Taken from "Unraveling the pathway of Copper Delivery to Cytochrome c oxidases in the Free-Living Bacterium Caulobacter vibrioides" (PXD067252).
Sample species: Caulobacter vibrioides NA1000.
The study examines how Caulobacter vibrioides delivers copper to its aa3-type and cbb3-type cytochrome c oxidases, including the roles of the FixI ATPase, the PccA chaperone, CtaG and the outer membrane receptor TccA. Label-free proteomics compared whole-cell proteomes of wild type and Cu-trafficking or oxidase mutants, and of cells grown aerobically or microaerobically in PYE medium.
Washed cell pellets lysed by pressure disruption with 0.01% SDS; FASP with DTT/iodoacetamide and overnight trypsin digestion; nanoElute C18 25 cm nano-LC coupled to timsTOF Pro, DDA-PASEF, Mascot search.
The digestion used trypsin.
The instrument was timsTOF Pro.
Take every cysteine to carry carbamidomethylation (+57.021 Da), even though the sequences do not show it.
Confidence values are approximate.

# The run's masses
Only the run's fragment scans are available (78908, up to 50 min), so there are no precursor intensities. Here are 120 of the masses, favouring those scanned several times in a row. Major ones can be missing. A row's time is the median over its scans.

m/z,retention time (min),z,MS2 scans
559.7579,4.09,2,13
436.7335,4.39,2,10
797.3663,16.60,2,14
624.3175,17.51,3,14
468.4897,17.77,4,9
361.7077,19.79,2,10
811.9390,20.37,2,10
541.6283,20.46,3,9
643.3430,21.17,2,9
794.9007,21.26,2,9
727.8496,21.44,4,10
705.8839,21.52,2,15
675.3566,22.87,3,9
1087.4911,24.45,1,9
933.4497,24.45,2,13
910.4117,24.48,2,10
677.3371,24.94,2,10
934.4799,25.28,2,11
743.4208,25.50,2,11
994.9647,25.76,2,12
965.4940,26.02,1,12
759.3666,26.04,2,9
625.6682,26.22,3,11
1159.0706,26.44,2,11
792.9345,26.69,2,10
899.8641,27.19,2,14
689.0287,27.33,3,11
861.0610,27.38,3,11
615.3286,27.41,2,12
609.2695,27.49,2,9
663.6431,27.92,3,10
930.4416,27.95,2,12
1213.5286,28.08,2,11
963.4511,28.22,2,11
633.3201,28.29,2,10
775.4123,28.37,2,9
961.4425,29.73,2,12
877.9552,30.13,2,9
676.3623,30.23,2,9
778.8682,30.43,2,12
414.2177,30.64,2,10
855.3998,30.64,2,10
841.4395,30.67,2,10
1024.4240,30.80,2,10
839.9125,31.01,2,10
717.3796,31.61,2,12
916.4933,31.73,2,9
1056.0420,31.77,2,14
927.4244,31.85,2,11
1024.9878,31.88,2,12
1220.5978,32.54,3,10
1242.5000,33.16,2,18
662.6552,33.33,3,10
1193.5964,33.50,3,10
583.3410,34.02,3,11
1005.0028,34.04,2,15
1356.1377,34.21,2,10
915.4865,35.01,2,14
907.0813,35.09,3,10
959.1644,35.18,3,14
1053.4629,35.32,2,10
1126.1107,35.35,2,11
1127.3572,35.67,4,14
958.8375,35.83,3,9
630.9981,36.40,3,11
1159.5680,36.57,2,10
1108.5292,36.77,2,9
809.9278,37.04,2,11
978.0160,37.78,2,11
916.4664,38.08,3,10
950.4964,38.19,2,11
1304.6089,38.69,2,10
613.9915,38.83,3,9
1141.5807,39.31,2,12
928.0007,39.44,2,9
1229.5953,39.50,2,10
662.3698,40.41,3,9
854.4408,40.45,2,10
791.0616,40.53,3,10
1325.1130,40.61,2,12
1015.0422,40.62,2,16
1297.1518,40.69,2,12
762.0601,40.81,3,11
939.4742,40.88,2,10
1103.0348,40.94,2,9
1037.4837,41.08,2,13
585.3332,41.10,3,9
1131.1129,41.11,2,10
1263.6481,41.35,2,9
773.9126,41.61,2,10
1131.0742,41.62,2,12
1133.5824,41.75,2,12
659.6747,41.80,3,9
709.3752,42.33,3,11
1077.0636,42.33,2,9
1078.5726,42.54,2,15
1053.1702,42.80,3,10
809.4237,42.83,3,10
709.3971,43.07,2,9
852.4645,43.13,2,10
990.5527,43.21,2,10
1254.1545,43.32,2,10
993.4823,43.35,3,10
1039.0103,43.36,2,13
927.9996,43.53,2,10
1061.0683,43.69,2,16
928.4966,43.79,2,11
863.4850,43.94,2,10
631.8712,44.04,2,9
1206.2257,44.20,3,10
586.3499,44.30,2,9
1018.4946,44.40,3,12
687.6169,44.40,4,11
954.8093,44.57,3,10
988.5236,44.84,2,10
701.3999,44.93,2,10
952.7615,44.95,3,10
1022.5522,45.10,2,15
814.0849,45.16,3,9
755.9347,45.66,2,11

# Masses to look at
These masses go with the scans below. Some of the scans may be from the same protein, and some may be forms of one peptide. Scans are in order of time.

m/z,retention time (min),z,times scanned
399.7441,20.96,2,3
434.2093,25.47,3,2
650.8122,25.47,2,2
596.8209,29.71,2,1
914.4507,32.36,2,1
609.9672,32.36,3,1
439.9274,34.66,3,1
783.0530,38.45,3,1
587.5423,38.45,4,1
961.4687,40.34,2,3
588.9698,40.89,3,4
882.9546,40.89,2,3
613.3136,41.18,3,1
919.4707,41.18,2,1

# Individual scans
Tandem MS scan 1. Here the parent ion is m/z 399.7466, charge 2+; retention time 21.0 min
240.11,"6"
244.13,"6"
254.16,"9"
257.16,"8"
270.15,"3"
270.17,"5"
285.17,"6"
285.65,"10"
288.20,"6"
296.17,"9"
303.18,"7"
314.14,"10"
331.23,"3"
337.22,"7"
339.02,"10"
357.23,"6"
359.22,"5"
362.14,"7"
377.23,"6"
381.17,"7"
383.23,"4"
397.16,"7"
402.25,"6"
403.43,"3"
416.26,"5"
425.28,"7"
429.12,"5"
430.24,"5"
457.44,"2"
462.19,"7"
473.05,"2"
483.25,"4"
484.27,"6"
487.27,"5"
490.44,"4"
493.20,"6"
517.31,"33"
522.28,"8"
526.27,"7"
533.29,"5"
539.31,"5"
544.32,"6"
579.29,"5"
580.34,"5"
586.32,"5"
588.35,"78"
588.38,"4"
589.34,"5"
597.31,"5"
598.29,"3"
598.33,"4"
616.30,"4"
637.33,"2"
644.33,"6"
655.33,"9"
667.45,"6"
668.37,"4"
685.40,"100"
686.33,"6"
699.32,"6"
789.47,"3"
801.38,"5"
Interpreted peaks: y2 +QR 303.18, y3 +L 416.26, y4 +T 517.31, y5 +A 588.35, y6 +P 685.40, b4 383.23, y2-H2O 285.17, y6-NH3 668.37, int PAT 270.15
Ranked matches: {"IPATLQR": "70%", "LPATIQR": "30%"}
From: Tryptophan halogenase superfamily protein (CCNA_01831, A0A0H3C7I5)

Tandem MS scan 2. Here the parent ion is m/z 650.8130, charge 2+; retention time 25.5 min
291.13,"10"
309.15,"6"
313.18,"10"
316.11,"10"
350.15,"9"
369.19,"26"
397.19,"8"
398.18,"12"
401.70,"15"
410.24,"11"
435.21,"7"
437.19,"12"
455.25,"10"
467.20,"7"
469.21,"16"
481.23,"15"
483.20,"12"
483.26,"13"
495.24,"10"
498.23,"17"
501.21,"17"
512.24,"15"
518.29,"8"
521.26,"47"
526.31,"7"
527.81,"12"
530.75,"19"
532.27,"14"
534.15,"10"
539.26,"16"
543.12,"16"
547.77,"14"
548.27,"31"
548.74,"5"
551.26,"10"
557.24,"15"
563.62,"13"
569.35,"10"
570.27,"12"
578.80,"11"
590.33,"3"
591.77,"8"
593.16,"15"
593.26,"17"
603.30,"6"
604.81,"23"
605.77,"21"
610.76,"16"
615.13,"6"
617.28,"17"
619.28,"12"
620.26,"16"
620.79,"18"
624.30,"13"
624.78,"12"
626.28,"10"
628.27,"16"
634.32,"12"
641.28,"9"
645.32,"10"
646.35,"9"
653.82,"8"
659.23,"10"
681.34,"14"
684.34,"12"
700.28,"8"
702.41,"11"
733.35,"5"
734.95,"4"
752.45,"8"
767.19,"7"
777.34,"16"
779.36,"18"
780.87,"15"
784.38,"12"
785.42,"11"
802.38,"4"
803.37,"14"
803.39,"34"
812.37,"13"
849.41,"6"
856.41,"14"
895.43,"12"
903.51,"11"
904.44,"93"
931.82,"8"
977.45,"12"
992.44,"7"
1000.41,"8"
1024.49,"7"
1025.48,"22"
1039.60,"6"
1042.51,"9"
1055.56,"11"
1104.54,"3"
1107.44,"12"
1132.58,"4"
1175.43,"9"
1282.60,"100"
Interpreted peaks: y6 803.39, y7 +T 904.44, y8²⁺ +H 521.26, b4 397.19, b5 +T 498.23, b7 +AG 626.28, b8 +W 812.37, y8-NH3 1024.49, y8-H2O²⁺ 512.24, y9-H2O²⁺ 547.77, y9-NH3²⁺ 548.27, b6-H2O 551.26, a4 369.19, a8 784.38
Ranked matches: {"STAHTAGWQWR": "99%"}
From: Tryptophan halogenase superfamily protein (CCNA_01831, A0A0H3C7I5)

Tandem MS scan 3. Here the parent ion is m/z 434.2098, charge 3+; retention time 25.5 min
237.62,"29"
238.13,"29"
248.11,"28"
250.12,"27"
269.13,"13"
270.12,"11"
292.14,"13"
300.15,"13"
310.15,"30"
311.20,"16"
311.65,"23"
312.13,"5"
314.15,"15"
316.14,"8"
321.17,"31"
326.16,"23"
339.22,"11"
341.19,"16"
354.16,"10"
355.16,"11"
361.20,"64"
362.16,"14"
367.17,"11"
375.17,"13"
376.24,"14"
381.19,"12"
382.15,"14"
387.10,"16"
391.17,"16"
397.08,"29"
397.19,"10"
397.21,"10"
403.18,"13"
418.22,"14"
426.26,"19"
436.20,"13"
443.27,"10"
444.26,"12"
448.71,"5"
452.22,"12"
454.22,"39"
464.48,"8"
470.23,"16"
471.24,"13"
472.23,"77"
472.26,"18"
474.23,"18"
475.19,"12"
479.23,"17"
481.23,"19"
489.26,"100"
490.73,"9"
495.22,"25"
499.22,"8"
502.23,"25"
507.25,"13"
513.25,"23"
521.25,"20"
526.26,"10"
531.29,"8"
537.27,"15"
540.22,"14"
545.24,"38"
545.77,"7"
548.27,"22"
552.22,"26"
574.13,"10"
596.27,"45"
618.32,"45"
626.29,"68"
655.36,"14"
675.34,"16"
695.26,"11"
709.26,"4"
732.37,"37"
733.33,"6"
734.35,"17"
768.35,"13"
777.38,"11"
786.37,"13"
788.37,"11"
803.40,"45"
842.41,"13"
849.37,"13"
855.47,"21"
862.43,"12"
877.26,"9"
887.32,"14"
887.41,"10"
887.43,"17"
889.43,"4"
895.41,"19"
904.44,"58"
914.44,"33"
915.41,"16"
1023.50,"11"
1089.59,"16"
Same neutral mass as scan 2, at another charge and at about the same time. The peaks in common include scan 2's b7, y6, y7 and y8²⁺.
Interpreted peaks: y2 +WR 361.20, y3 +Q 489.26, y4 +W 675.34, y5 +G 732.37, y6 +A 803.40, y7 +T 904.44, y8²⁺ +H 521.25, b7 626.29, y3-H2O 471.24, y3-NH3 472.23, y6-NH3 786.37, y7-NH3 887.41, y8-H2O 1023.50, y9-NH3²⁺ 548.27, int TAH 310.15, int HTAG 367.17, int AHTA 381.19
Ranked matches: {"STAHTAGWQWR": "99%"}
From: Tryptophan halogenase superfamily protein (CCNA_01831, A0A0H3C7I5)

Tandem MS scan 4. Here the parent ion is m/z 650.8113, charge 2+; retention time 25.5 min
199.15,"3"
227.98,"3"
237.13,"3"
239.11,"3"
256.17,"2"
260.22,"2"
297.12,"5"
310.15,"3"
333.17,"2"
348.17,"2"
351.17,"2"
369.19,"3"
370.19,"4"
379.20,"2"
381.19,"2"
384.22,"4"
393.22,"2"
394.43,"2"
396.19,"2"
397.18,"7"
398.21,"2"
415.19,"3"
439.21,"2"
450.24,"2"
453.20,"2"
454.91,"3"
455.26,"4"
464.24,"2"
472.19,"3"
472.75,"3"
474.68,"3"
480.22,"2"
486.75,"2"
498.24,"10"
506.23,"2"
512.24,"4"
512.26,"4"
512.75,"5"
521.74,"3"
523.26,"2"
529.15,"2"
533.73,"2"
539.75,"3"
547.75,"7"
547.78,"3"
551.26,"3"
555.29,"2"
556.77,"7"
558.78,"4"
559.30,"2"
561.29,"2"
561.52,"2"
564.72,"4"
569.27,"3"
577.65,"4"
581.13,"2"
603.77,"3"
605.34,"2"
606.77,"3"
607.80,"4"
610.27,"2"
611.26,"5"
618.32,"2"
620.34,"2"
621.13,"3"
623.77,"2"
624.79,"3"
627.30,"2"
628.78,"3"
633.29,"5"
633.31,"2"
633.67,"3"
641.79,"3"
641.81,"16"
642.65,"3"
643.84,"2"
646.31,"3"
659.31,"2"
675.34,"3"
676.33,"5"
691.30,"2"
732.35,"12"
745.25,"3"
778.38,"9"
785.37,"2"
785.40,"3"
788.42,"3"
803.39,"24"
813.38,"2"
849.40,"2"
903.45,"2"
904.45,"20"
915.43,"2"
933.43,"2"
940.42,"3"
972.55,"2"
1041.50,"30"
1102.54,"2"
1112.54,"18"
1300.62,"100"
Same neutral mass as scan 3, in a different charge state and at about the same time. The peaks in common include that scan's y4, y5, y6 and y7.
Interpreted peaks: y4 675.34, y5 +G 732.35, y6 +A 803.39, y7 +T 904.45, y8 +H 1041.50, y9 +A 1112.54, y9²⁺ 556.77, b4 397.18, b5 +T 498.24, b6 +A 569.27, b9 +GWQ 940.42, y8-H2O²⁺ 512.26, b5-H2O 480.22, b6-H2O 551.26, precursor-H2O²⁺ 641.81, precursor 1300.62, int TAH 310.15, int AHTA 381.19, y8-H2O²⁺ isotope 512.75
Ranked matches: {"STAHTAGWQWR": "99%"}
From: Tryptophan halogenase superfamily protein (CCNA_01831, A0A0H3C7I5)

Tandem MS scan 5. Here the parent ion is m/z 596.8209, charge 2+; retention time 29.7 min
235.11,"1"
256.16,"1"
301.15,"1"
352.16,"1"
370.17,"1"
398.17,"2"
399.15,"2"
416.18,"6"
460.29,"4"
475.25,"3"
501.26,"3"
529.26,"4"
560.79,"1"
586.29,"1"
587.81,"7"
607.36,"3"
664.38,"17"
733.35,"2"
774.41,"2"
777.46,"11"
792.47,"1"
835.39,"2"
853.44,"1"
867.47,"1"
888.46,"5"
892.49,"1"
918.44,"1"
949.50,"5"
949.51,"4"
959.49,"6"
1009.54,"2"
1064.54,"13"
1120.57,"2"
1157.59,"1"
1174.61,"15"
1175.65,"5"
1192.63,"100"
Interpreted peaks: y4 460.29, y5 +F 607.36, y6 +G 664.38, y7 +I 777.46, y8 +D 892.49, y9 +G 949.51, y9²⁺ 475.25, y10 +D 1064.54, b3 +KDG 301.15, b4 +D 416.18, b5 +I 529.26, b6 +G 586.29, b7 +F 733.35, b4-H2O 398.17, b4-NH3 399.15, a5 501.26, precursor-H2O²⁺ 587.81, precursor 1192.63
Ranked matches: {"KDGDIGFSVVR": "99%"}
From: 4-hydroxy-tetrahydrodipicolinate reductase (dapB, Q9A2L1)

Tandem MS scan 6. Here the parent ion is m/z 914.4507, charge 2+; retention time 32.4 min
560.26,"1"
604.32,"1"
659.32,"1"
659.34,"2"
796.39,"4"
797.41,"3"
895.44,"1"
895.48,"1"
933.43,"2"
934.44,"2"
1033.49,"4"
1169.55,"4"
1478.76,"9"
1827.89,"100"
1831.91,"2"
Interpreted peaks: y8 933.43, y10 +HV 1169.55, y13 +PLV 1478.76, b5 560.26, b6 +V 659.34, b7 +H 796.39, b8 +V 895.48, precursor 1827.89, y8 isotope 934.44
Ranked matches: {"AYDPLVHVQSDDEIAR": "90%"}
From: Tryptophan halogenase superfamily protein (CCNA_01831, A0A0H3C7I5)

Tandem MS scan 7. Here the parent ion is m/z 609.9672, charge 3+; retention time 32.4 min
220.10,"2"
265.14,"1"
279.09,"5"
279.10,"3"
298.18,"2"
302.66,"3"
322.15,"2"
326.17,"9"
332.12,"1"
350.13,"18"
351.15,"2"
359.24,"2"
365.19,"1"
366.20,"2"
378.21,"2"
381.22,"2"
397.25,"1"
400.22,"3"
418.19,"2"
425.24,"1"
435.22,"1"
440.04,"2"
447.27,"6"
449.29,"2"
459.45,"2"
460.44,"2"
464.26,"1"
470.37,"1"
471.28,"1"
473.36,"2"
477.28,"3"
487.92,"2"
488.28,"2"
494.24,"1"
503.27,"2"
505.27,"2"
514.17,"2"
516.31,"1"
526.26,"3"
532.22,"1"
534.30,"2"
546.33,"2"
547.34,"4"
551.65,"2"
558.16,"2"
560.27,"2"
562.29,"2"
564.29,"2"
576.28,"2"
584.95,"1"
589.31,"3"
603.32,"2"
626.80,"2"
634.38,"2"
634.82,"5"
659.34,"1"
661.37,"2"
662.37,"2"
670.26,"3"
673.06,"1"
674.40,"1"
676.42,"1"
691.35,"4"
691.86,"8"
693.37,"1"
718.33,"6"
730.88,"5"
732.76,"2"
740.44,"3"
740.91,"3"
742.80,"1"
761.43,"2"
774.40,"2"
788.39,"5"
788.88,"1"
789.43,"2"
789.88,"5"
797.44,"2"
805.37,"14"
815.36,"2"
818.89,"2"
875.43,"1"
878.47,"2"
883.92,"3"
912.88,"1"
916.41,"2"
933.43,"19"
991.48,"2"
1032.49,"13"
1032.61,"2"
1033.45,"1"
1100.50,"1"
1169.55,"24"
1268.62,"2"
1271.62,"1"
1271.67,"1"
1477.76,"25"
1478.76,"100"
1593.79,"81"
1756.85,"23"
Same neutral mass as scan 6, in a different charge state and at about the same time. Recurring here: scan 6's b5, b6, y8, y10 and y13.
Interpreted peaks: y3 +IAR 359.24, y4 +E 488.28, y5 +D 603.32, y6 +D 718.33, y7 +S 805.37, y8 +Q 933.43, y9 +V 1032.49, y10 +H 1169.55, y11 +V 1268.62, y11²⁺ 634.82, y12²⁺ +L 691.35, y13 +P 1478.76, y14 +D 1593.79, y15 +Y 1756.85, b3 +AYD 350.13, b5 +PL 560.27, b6 +V 659.34, y8-NH3 916.41, y10-H2O²⁺ 576.28, y13-H2O²⁺ 730.88, y14-H2O²⁺ 788.39, y14-NH3²⁺ 788.88, b9-H2O²⁺ 503.27, b15-NH3²⁺ 818.89, int YD 279.10, int DPL 326.17, int VHVQ 464.26, int PLVHVQ 674.40
Ranked matches: {"AYDPLVHVQSDDEIAR": "99%"}
From: Tryptophan halogenase superfamily protein (CCNA_01831, A0A0H3C7I5)

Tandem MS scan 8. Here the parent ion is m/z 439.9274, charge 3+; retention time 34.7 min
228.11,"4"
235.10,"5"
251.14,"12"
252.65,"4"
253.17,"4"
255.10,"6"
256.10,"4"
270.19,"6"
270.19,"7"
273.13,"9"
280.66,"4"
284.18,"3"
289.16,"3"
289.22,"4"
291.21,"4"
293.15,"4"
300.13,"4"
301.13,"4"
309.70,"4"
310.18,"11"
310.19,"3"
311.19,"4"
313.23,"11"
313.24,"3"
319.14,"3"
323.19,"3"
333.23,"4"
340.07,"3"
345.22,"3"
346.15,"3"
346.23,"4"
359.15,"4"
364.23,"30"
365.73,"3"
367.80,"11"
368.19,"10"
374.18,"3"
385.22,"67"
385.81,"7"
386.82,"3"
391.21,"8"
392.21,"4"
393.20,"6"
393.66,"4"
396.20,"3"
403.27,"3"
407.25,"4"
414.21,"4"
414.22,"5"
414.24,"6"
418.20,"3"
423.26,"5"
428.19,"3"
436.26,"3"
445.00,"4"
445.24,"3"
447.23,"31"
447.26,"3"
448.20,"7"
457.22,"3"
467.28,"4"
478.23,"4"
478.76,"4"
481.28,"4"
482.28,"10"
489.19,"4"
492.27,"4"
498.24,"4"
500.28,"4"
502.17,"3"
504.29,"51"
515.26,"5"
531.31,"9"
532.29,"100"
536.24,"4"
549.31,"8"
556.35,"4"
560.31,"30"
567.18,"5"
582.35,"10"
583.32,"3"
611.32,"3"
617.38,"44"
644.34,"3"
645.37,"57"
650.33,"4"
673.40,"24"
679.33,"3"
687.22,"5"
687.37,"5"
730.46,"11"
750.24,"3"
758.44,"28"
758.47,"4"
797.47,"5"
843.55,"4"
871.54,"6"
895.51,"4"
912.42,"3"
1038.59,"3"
Interpreted peaks: y2 +YK 310.18, y3 +H 447.23, y4 +L 560.31, y4²⁺ 280.66, y5 +I 673.40, y7²⁺ +FI 467.28, b2 +IR 270.19, b3 +D 385.22, b4 +F 532.29, b5 +I 645.37, b5²⁺ 323.19, b6 +I 758.44, b7 +L 871.54, y2-NH3 293.15, b2-NH3 253.17, b3-NH3 368.19, b4-NH3 515.26, a4 504.29, a5 617.38, a6 730.46, int HY-CO 273.13, int HY 301.13, int ILH 364.23, int LHY 414.21
Ranked matches: {"IRDFIILHYK": "99%"}
From: Tryptophan halogenase superfamily protein (CCNA_01831, A0A0H3C7I5)

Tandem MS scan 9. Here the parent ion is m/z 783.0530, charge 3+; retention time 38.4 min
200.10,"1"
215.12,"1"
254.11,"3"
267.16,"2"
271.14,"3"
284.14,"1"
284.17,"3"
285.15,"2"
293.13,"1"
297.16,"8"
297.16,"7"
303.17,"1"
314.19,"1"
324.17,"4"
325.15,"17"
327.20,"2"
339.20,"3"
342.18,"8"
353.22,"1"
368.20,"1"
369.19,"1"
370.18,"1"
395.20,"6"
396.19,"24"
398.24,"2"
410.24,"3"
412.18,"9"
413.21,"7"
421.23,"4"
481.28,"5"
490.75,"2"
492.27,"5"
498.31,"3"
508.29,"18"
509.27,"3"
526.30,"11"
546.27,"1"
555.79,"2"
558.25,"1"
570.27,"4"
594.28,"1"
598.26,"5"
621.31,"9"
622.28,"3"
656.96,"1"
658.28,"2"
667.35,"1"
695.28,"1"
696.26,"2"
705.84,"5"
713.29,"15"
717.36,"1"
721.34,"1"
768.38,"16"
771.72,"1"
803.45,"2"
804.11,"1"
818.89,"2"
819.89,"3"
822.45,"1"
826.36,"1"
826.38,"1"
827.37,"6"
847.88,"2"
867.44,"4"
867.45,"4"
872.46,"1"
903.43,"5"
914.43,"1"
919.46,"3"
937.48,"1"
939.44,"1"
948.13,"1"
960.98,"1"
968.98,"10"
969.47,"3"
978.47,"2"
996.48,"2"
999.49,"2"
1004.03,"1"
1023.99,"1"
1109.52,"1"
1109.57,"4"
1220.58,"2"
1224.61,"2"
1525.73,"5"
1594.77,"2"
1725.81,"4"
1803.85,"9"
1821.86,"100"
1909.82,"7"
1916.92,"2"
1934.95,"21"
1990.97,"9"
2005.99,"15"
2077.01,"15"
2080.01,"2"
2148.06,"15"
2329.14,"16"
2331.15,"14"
Interpreted peaks: y2 +HK 284.17, y3 +H 421.23, y4 +A 492.27, y5 +E 621.31, y6 +F 768.38, y7 +V 867.45, y8 +E 996.48, y9 +I 1109.57, y10 +D 1224.61, y11²⁺ +W 705.84, y12 +D 1525.73, y13²⁺ +Q 827.37, y15 +PA 1821.86, y16 +L 1934.95, y17 +A 2005.99, y18 +A 2077.01, y19 +A 2148.06, b2 +QA 200.10, b3 +A 271.14, b4 +A 342.18, b5 +A 413.21, b6 +L 526.30, b9 +PAQ 822.45, b10 +D 937.48, y8-H2O 978.47, y15-H2O 1803.85, y16-H2O 1916.92, b3-NH3 254.11, b4-H2O 324.17, b4-NH3 325.15, b5-H2O 395.20, b5-NH3 396.19, b6-H2O 508.29, b6-NH3 509.27, b10-H2O 919.46, b12-H2O 1220.58, b19-NH3²⁺ 1023.99, a6 498.31, int AAAA 285.15, int PAQ 297.16, int AAAL 327.20, int AALP 353.22, int PAQD 412.18, int PAQDW 598.26, int PAQDWD 713.29
Ranked matches: {"QAAAALPAQDWDIEVFEAHHK": "99%"}
From: 4-hydroxy-tetrahydrodipicolinate reductase (dapB, Q9A2L1)

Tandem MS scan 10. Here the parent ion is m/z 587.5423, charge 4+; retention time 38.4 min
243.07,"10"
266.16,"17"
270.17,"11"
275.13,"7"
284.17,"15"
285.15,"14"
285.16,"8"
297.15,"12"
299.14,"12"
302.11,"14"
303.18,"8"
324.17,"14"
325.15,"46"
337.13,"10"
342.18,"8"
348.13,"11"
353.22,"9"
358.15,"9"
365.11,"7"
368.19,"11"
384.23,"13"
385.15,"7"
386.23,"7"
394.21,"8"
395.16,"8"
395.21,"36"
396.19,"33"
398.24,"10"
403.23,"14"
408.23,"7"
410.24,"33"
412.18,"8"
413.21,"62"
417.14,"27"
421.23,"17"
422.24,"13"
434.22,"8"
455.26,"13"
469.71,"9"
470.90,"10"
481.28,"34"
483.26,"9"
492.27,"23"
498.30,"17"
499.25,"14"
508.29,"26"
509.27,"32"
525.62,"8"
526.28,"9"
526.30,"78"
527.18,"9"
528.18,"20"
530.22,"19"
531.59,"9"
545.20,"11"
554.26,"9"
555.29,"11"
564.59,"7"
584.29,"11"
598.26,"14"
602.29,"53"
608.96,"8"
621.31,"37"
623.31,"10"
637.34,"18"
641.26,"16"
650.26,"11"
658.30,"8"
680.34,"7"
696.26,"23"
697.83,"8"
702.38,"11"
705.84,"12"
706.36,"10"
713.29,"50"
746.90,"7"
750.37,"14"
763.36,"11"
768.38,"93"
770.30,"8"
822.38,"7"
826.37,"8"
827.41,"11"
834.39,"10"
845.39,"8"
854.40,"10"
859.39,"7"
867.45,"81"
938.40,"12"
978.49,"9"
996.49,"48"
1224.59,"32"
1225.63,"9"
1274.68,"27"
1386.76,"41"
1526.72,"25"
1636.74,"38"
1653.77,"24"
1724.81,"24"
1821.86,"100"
Same neutral mass as scan 9, in a different charge state and at about the same time. The peaks in common include that scan's y4, y5, y6, y7, y8, y10, y11²⁺ and y15.
Interpreted peaks: y2 +HK 284.17, y3 +H 421.23, y4 +A 492.27, y5 +E 621.31, y6 +F 768.38, y7 +V 867.45, y7²⁺ 434.22, y8 +E 996.49, y9²⁺ +I 555.29, y10 +D 1224.59, y11²⁺ +W 705.84, y11³⁺ 470.90, y12²⁺ +D 763.36, y13 +Q 1653.77, y14 +A 1724.81, y15 +P 1821.86, b4 342.18, b5 +A 413.21, b6 +L 526.30, y2-H2O 266.16, y6-H2O 750.37, y8-H2O 978.49, y13-NH3 1636.74, y14-NH3²⁺ 854.40, b4-H2O 324.17, b4-NH3 325.15, b5-H2O 395.21, b5-NH3 396.19, b6-H2O 508.29, b6-NH3 509.27, a6 498.30, int HH 275.13, int AAAA 285.16, int PAQ 297.15, int DW 302.11, int AALP 353.22, int LPAQ 410.24, int PAQD 412.18, int DWD 417.14, int DWDI 530.22, int QDWD 545.20, int PAQDW 598.26, int PAQDWD 713.29
Ranked matches: {"QAAAALPAQDWDIEVFEAHHK": "99%"}
From: 4-hydroxy-tetrahydrodipicolinate reductase (dapB, Q9A2L1)

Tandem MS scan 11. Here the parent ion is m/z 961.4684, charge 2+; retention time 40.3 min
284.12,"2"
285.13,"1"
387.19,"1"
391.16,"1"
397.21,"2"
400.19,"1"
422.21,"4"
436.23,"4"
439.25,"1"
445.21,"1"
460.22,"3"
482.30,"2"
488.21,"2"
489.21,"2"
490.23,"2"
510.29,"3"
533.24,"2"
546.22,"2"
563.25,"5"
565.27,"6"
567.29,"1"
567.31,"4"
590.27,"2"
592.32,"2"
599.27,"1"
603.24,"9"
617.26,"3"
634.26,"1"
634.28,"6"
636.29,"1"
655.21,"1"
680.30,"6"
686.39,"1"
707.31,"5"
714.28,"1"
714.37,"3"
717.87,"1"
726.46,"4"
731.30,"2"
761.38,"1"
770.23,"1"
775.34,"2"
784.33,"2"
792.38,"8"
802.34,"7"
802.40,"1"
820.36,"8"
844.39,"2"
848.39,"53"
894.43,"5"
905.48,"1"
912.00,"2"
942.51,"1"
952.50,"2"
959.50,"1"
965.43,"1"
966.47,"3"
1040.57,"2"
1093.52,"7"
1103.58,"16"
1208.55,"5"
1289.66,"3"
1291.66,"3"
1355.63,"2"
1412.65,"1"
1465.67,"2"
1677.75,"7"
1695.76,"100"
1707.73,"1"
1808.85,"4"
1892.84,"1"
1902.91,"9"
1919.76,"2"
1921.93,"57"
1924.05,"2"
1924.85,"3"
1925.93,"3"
Interpreted peaks: y3 +FNR 436.23, y4 +E 565.27, y5 +D 680.30, y7 +TI 894.43, y9 +QA 1093.52, y10 +D 1208.55, y11 +F 1355.63, y12 +G 1412.65, y15 +PDA 1695.76, y15²⁺ 848.39, y16 +L 1808.85, b4 439.25, b5 +A 510.29, b6 +G 567.31, b7 +F 714.37, y13-H2O 1465.67, y15-H2O 1677.75, a5 482.30, a7 686.39, precursor 1921.93, int PDA 284.12, int FDQ 391.16, int LPDA 397.21, int PDAGF 488.21, int PDAGFD 603.24
Ranked matches: {"LLPDAGFDQATIDEFNR": "99%"}
From: Tryptophan halogenase superfamily protein (CCNA_01831, A0A0H3C7I5)

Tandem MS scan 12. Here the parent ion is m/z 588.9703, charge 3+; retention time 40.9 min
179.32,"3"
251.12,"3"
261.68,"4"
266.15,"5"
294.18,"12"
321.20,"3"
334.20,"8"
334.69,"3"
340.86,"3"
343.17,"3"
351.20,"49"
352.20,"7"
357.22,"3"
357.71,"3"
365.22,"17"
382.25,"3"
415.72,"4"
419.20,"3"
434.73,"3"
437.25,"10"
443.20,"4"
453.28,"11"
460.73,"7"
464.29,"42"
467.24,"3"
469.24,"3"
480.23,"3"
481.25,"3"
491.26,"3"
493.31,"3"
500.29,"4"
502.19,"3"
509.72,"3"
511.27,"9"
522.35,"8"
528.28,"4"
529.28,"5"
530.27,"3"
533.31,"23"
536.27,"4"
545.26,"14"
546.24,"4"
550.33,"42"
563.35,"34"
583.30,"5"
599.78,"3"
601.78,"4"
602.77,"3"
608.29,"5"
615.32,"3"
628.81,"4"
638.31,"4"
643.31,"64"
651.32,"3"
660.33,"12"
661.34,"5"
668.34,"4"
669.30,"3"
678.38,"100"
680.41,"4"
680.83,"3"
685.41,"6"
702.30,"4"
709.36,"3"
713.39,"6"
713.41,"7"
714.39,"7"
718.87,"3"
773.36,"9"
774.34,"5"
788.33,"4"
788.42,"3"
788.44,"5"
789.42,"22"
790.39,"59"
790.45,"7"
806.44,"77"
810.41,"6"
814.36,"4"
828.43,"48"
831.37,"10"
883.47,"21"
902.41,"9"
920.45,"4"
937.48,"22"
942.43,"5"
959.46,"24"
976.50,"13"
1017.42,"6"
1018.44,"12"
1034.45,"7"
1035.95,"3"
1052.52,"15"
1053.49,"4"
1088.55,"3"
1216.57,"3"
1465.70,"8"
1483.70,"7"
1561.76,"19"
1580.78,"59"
Interpreted peaks: y2 +FK 294.18, y3 +G 351.20, y4 +L 464.29, y5 +V 563.35, y6 +D 678.38, y7 +Q 806.44, y8 +M 937.48, y8²⁺ 469.24, y9 +D 1052.52, y10²⁺ +Y 608.29, y14²⁺ 790.39, b5 437.25, b6 +L 550.33, b7 +Y 713.39, b8 +D 828.43, b9 +M 959.46, b11²⁺ +QD 601.78, y7-H2O 788.44, y7-NH3 789.42, y8-NH3 920.45, y8-NH3²⁺ 460.73, y10-NH3²⁺ 599.78, y13-NH3 1465.70, y14-H2O 1561.76, b3-NH3 266.15, b6-NH3 533.31, b8-H2O 810.41, b9-NH3 942.43, a7 685.41, precursor-NH3³⁺ 583.30, int PPGL 365.22, int PPGLY 528.28, int PPGLYD 643.31
Ranked matches: {"GKPPGLYDMQDVLGFK": "99%"}
From: 4-hydroxy-tetrahydrodipicolinate reductase (dapB, Q9A2L1)

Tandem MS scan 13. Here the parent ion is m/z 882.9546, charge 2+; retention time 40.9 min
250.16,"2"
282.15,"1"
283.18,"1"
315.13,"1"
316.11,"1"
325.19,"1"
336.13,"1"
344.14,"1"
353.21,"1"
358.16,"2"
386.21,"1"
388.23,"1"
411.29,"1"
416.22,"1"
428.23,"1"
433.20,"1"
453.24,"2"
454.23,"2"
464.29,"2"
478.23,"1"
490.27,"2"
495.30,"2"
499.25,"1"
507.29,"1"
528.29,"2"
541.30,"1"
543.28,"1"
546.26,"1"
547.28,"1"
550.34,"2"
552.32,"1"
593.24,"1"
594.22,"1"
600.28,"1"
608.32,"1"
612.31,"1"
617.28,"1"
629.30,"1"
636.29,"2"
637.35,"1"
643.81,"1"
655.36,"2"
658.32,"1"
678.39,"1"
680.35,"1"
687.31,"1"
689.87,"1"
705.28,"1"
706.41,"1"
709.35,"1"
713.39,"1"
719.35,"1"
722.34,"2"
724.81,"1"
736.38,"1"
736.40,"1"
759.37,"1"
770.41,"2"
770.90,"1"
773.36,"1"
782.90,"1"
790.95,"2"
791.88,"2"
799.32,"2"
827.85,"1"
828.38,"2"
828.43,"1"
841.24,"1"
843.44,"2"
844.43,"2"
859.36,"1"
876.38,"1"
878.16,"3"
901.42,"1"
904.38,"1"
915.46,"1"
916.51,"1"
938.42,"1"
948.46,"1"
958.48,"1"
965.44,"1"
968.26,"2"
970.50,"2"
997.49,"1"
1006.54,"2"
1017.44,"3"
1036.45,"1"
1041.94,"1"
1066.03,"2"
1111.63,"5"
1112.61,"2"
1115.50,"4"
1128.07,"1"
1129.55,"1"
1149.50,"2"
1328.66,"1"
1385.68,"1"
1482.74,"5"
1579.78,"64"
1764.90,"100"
Same neutral mass as scan 12, in a different charge state and at about the same time. The peaks in common include that scan's b6, b7, b8, y4 and y6.
Interpreted peaks: y4 464.29, y6 +DV 678.39, y11 1328.66, y12 +G 1385.68, y13 +P 1482.74, y14 +P 1579.78, b3 +GKP 283.18, b6 +PGL 550.34, b7 +Y 713.39, b8 +D 828.43, b14²⁺ 736.38, precursor 1764.90, int PGLYD 546.26
Ranked matches: {"GKPPGLYDMQDVLGFK": "99%"}
From: 4-hydroxy-tetrahydrodipicolinate reductase (dapB, Q9A2L1)

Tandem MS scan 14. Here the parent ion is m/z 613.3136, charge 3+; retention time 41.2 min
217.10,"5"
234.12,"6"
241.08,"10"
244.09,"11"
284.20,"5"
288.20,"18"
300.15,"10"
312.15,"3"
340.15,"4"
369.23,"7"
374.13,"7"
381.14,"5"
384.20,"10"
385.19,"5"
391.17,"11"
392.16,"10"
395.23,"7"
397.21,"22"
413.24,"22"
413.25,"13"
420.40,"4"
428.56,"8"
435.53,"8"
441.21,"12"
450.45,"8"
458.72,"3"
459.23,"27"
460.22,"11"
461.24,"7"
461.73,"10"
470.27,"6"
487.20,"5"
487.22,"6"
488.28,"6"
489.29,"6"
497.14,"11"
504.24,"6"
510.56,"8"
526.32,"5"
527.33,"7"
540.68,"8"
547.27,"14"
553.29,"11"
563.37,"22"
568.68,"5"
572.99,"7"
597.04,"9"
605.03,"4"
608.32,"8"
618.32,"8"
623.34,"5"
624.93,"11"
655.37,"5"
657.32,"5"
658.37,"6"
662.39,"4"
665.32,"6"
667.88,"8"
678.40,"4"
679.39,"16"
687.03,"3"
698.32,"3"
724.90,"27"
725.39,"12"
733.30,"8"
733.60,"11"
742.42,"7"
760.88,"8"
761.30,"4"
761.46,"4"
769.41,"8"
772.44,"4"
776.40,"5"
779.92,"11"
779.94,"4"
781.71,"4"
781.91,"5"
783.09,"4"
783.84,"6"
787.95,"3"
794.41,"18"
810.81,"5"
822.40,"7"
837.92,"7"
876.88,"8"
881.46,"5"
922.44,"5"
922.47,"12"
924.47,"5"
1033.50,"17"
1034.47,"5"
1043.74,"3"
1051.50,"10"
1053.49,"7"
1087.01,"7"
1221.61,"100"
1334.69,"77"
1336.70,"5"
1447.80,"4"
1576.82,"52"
Interpreted peaks: y4 563.37, y5 +D 678.40, y6²⁺ +D 397.21, y7 +E 922.47, y7²⁺ 461.73, y8 +E 1051.50, y10 +GL 1221.61, y11 +L 1334.69, y12 +L 1447.80, y13 +E 1576.82, b3 +FNE 391.17, b4 +L 504.24, y6-NH3 776.40, y8-H2O 1033.50, y8-NH3 1034.47, y13-H2O²⁺ 779.92, b3-NH3 374.13, b4-NH3 487.22, b6-NH3 657.32, a2 234.12, int LLG 284.20, int ELLG 413.24, int LEED 487.20
Ranked matches: {"FNELLGLEEDDFLRK": "99%"}
From: Tryptophan halogenase superfamily protein (CCNA_01831, A0A0H3C7I5)

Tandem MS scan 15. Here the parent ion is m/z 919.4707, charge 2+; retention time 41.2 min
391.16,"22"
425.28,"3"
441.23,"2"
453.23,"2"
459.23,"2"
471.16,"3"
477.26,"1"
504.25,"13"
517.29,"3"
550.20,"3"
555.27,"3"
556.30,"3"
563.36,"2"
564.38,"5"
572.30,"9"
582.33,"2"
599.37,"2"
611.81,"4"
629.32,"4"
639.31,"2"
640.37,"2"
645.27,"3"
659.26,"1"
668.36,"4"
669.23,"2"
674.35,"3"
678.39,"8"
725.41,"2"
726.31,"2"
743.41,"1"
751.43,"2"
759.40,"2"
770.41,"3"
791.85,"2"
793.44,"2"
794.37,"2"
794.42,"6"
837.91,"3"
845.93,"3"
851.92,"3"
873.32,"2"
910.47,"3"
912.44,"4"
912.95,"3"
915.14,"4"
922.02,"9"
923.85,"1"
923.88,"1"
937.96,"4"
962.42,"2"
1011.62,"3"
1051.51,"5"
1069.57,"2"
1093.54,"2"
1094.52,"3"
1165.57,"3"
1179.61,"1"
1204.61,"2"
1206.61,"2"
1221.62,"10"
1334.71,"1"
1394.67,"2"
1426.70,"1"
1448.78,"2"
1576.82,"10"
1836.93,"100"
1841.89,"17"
Same neutral mass as scan 14, in a different charge state and at about the same time. Recurring here: scan 14's b3, b4, y4, y5, y8, y10, y11 and y13.
Interpreted peaks: y4 563.36, y5 +D 678.39, y8 +EED 1051.51, y10 +GL 1221.62, y11 +L 1334.71, y13 +EL 1576.82, y14²⁺ +N 845.93, b3 +FNE 391.16, b4 +L 504.25, b6 +LG 674.35, y7-NH3²⁺ 453.23, b7-NH3 770.41, b14-NH3²⁺ 837.91, precursor-H2O²⁺ 910.47
Ranked matches: {"FNELLGLEEDDFLRK": "99%"}
From: Tryptophan halogenase superfamily protein (CCNA_01831, A0A0H3C7I5)

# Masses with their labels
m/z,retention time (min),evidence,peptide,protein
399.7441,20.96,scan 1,IPATLQR (I or L uncertain),Tryptophan halogenase superfamily protein (A0A0H3C7I5)
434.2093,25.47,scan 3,STAHTAGWQWR,Tryptophan halogenase superfamily protein (A0A0H3C7I5)
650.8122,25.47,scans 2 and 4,STAHTAGWQWR,Tryptophan halogenase superfamily protein (A0A0H3C7I5)
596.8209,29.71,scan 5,KDGDIGFSVVR,dapB
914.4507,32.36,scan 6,AYDPLVHVQSDDEIAR,Tryptophan halogenase superfamily protein (A0A0H3C7I5)
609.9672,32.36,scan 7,AYDPLVHVQSDDEIAR,Tryptophan halogenase superfamily protein (A0A0H3C7I5)
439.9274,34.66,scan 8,IRDFIILHYK,Tryptophan halogenase superfamily protein (A0A0H3C7I5)
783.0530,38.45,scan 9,QAAAALPAQDWDIEVFEAHHK,dapB
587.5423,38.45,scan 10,QAAAALPAQDWDIEVFEAHHK,dapB
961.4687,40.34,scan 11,LLPDAGFDQATIDEFNR,Tryptophan halogenase superfamily protein (A0A0H3C7I5)
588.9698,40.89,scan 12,GKPPGLYDMQDVLGFK,dapB
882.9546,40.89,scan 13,GKPPGLYDMQDVLGFK,dapB
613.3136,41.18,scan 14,FNELLGLEEDDFLRK,Tryptophan halogenase superfamily protein (A0A0H3C7I5)
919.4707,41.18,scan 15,FNELLGLEEDDFLRK,Tryptophan halogenase superfamily protein (A0A0H3C7I5)

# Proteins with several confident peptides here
- Scans 1, 2, 3, 4, 6, 7, 8, 11, 14 and 15: 6 peptides of Tryptophan halogenase superfamily protein (CCNA_01831, A0A0H3C7I5). These scans cover residues 57-71, 261-271, 359-375, 384-393, 411-417 and 454-469 of its 507 residues.
- Scans 5, 9, 10, 12 and 13: 3 peptides of 4-hydroxy-tetrahydrodipicolinate reductase (dapB, Q9A2L1). These scans cover residues 126-146, 187-197 and 241-256 of its 257 residues.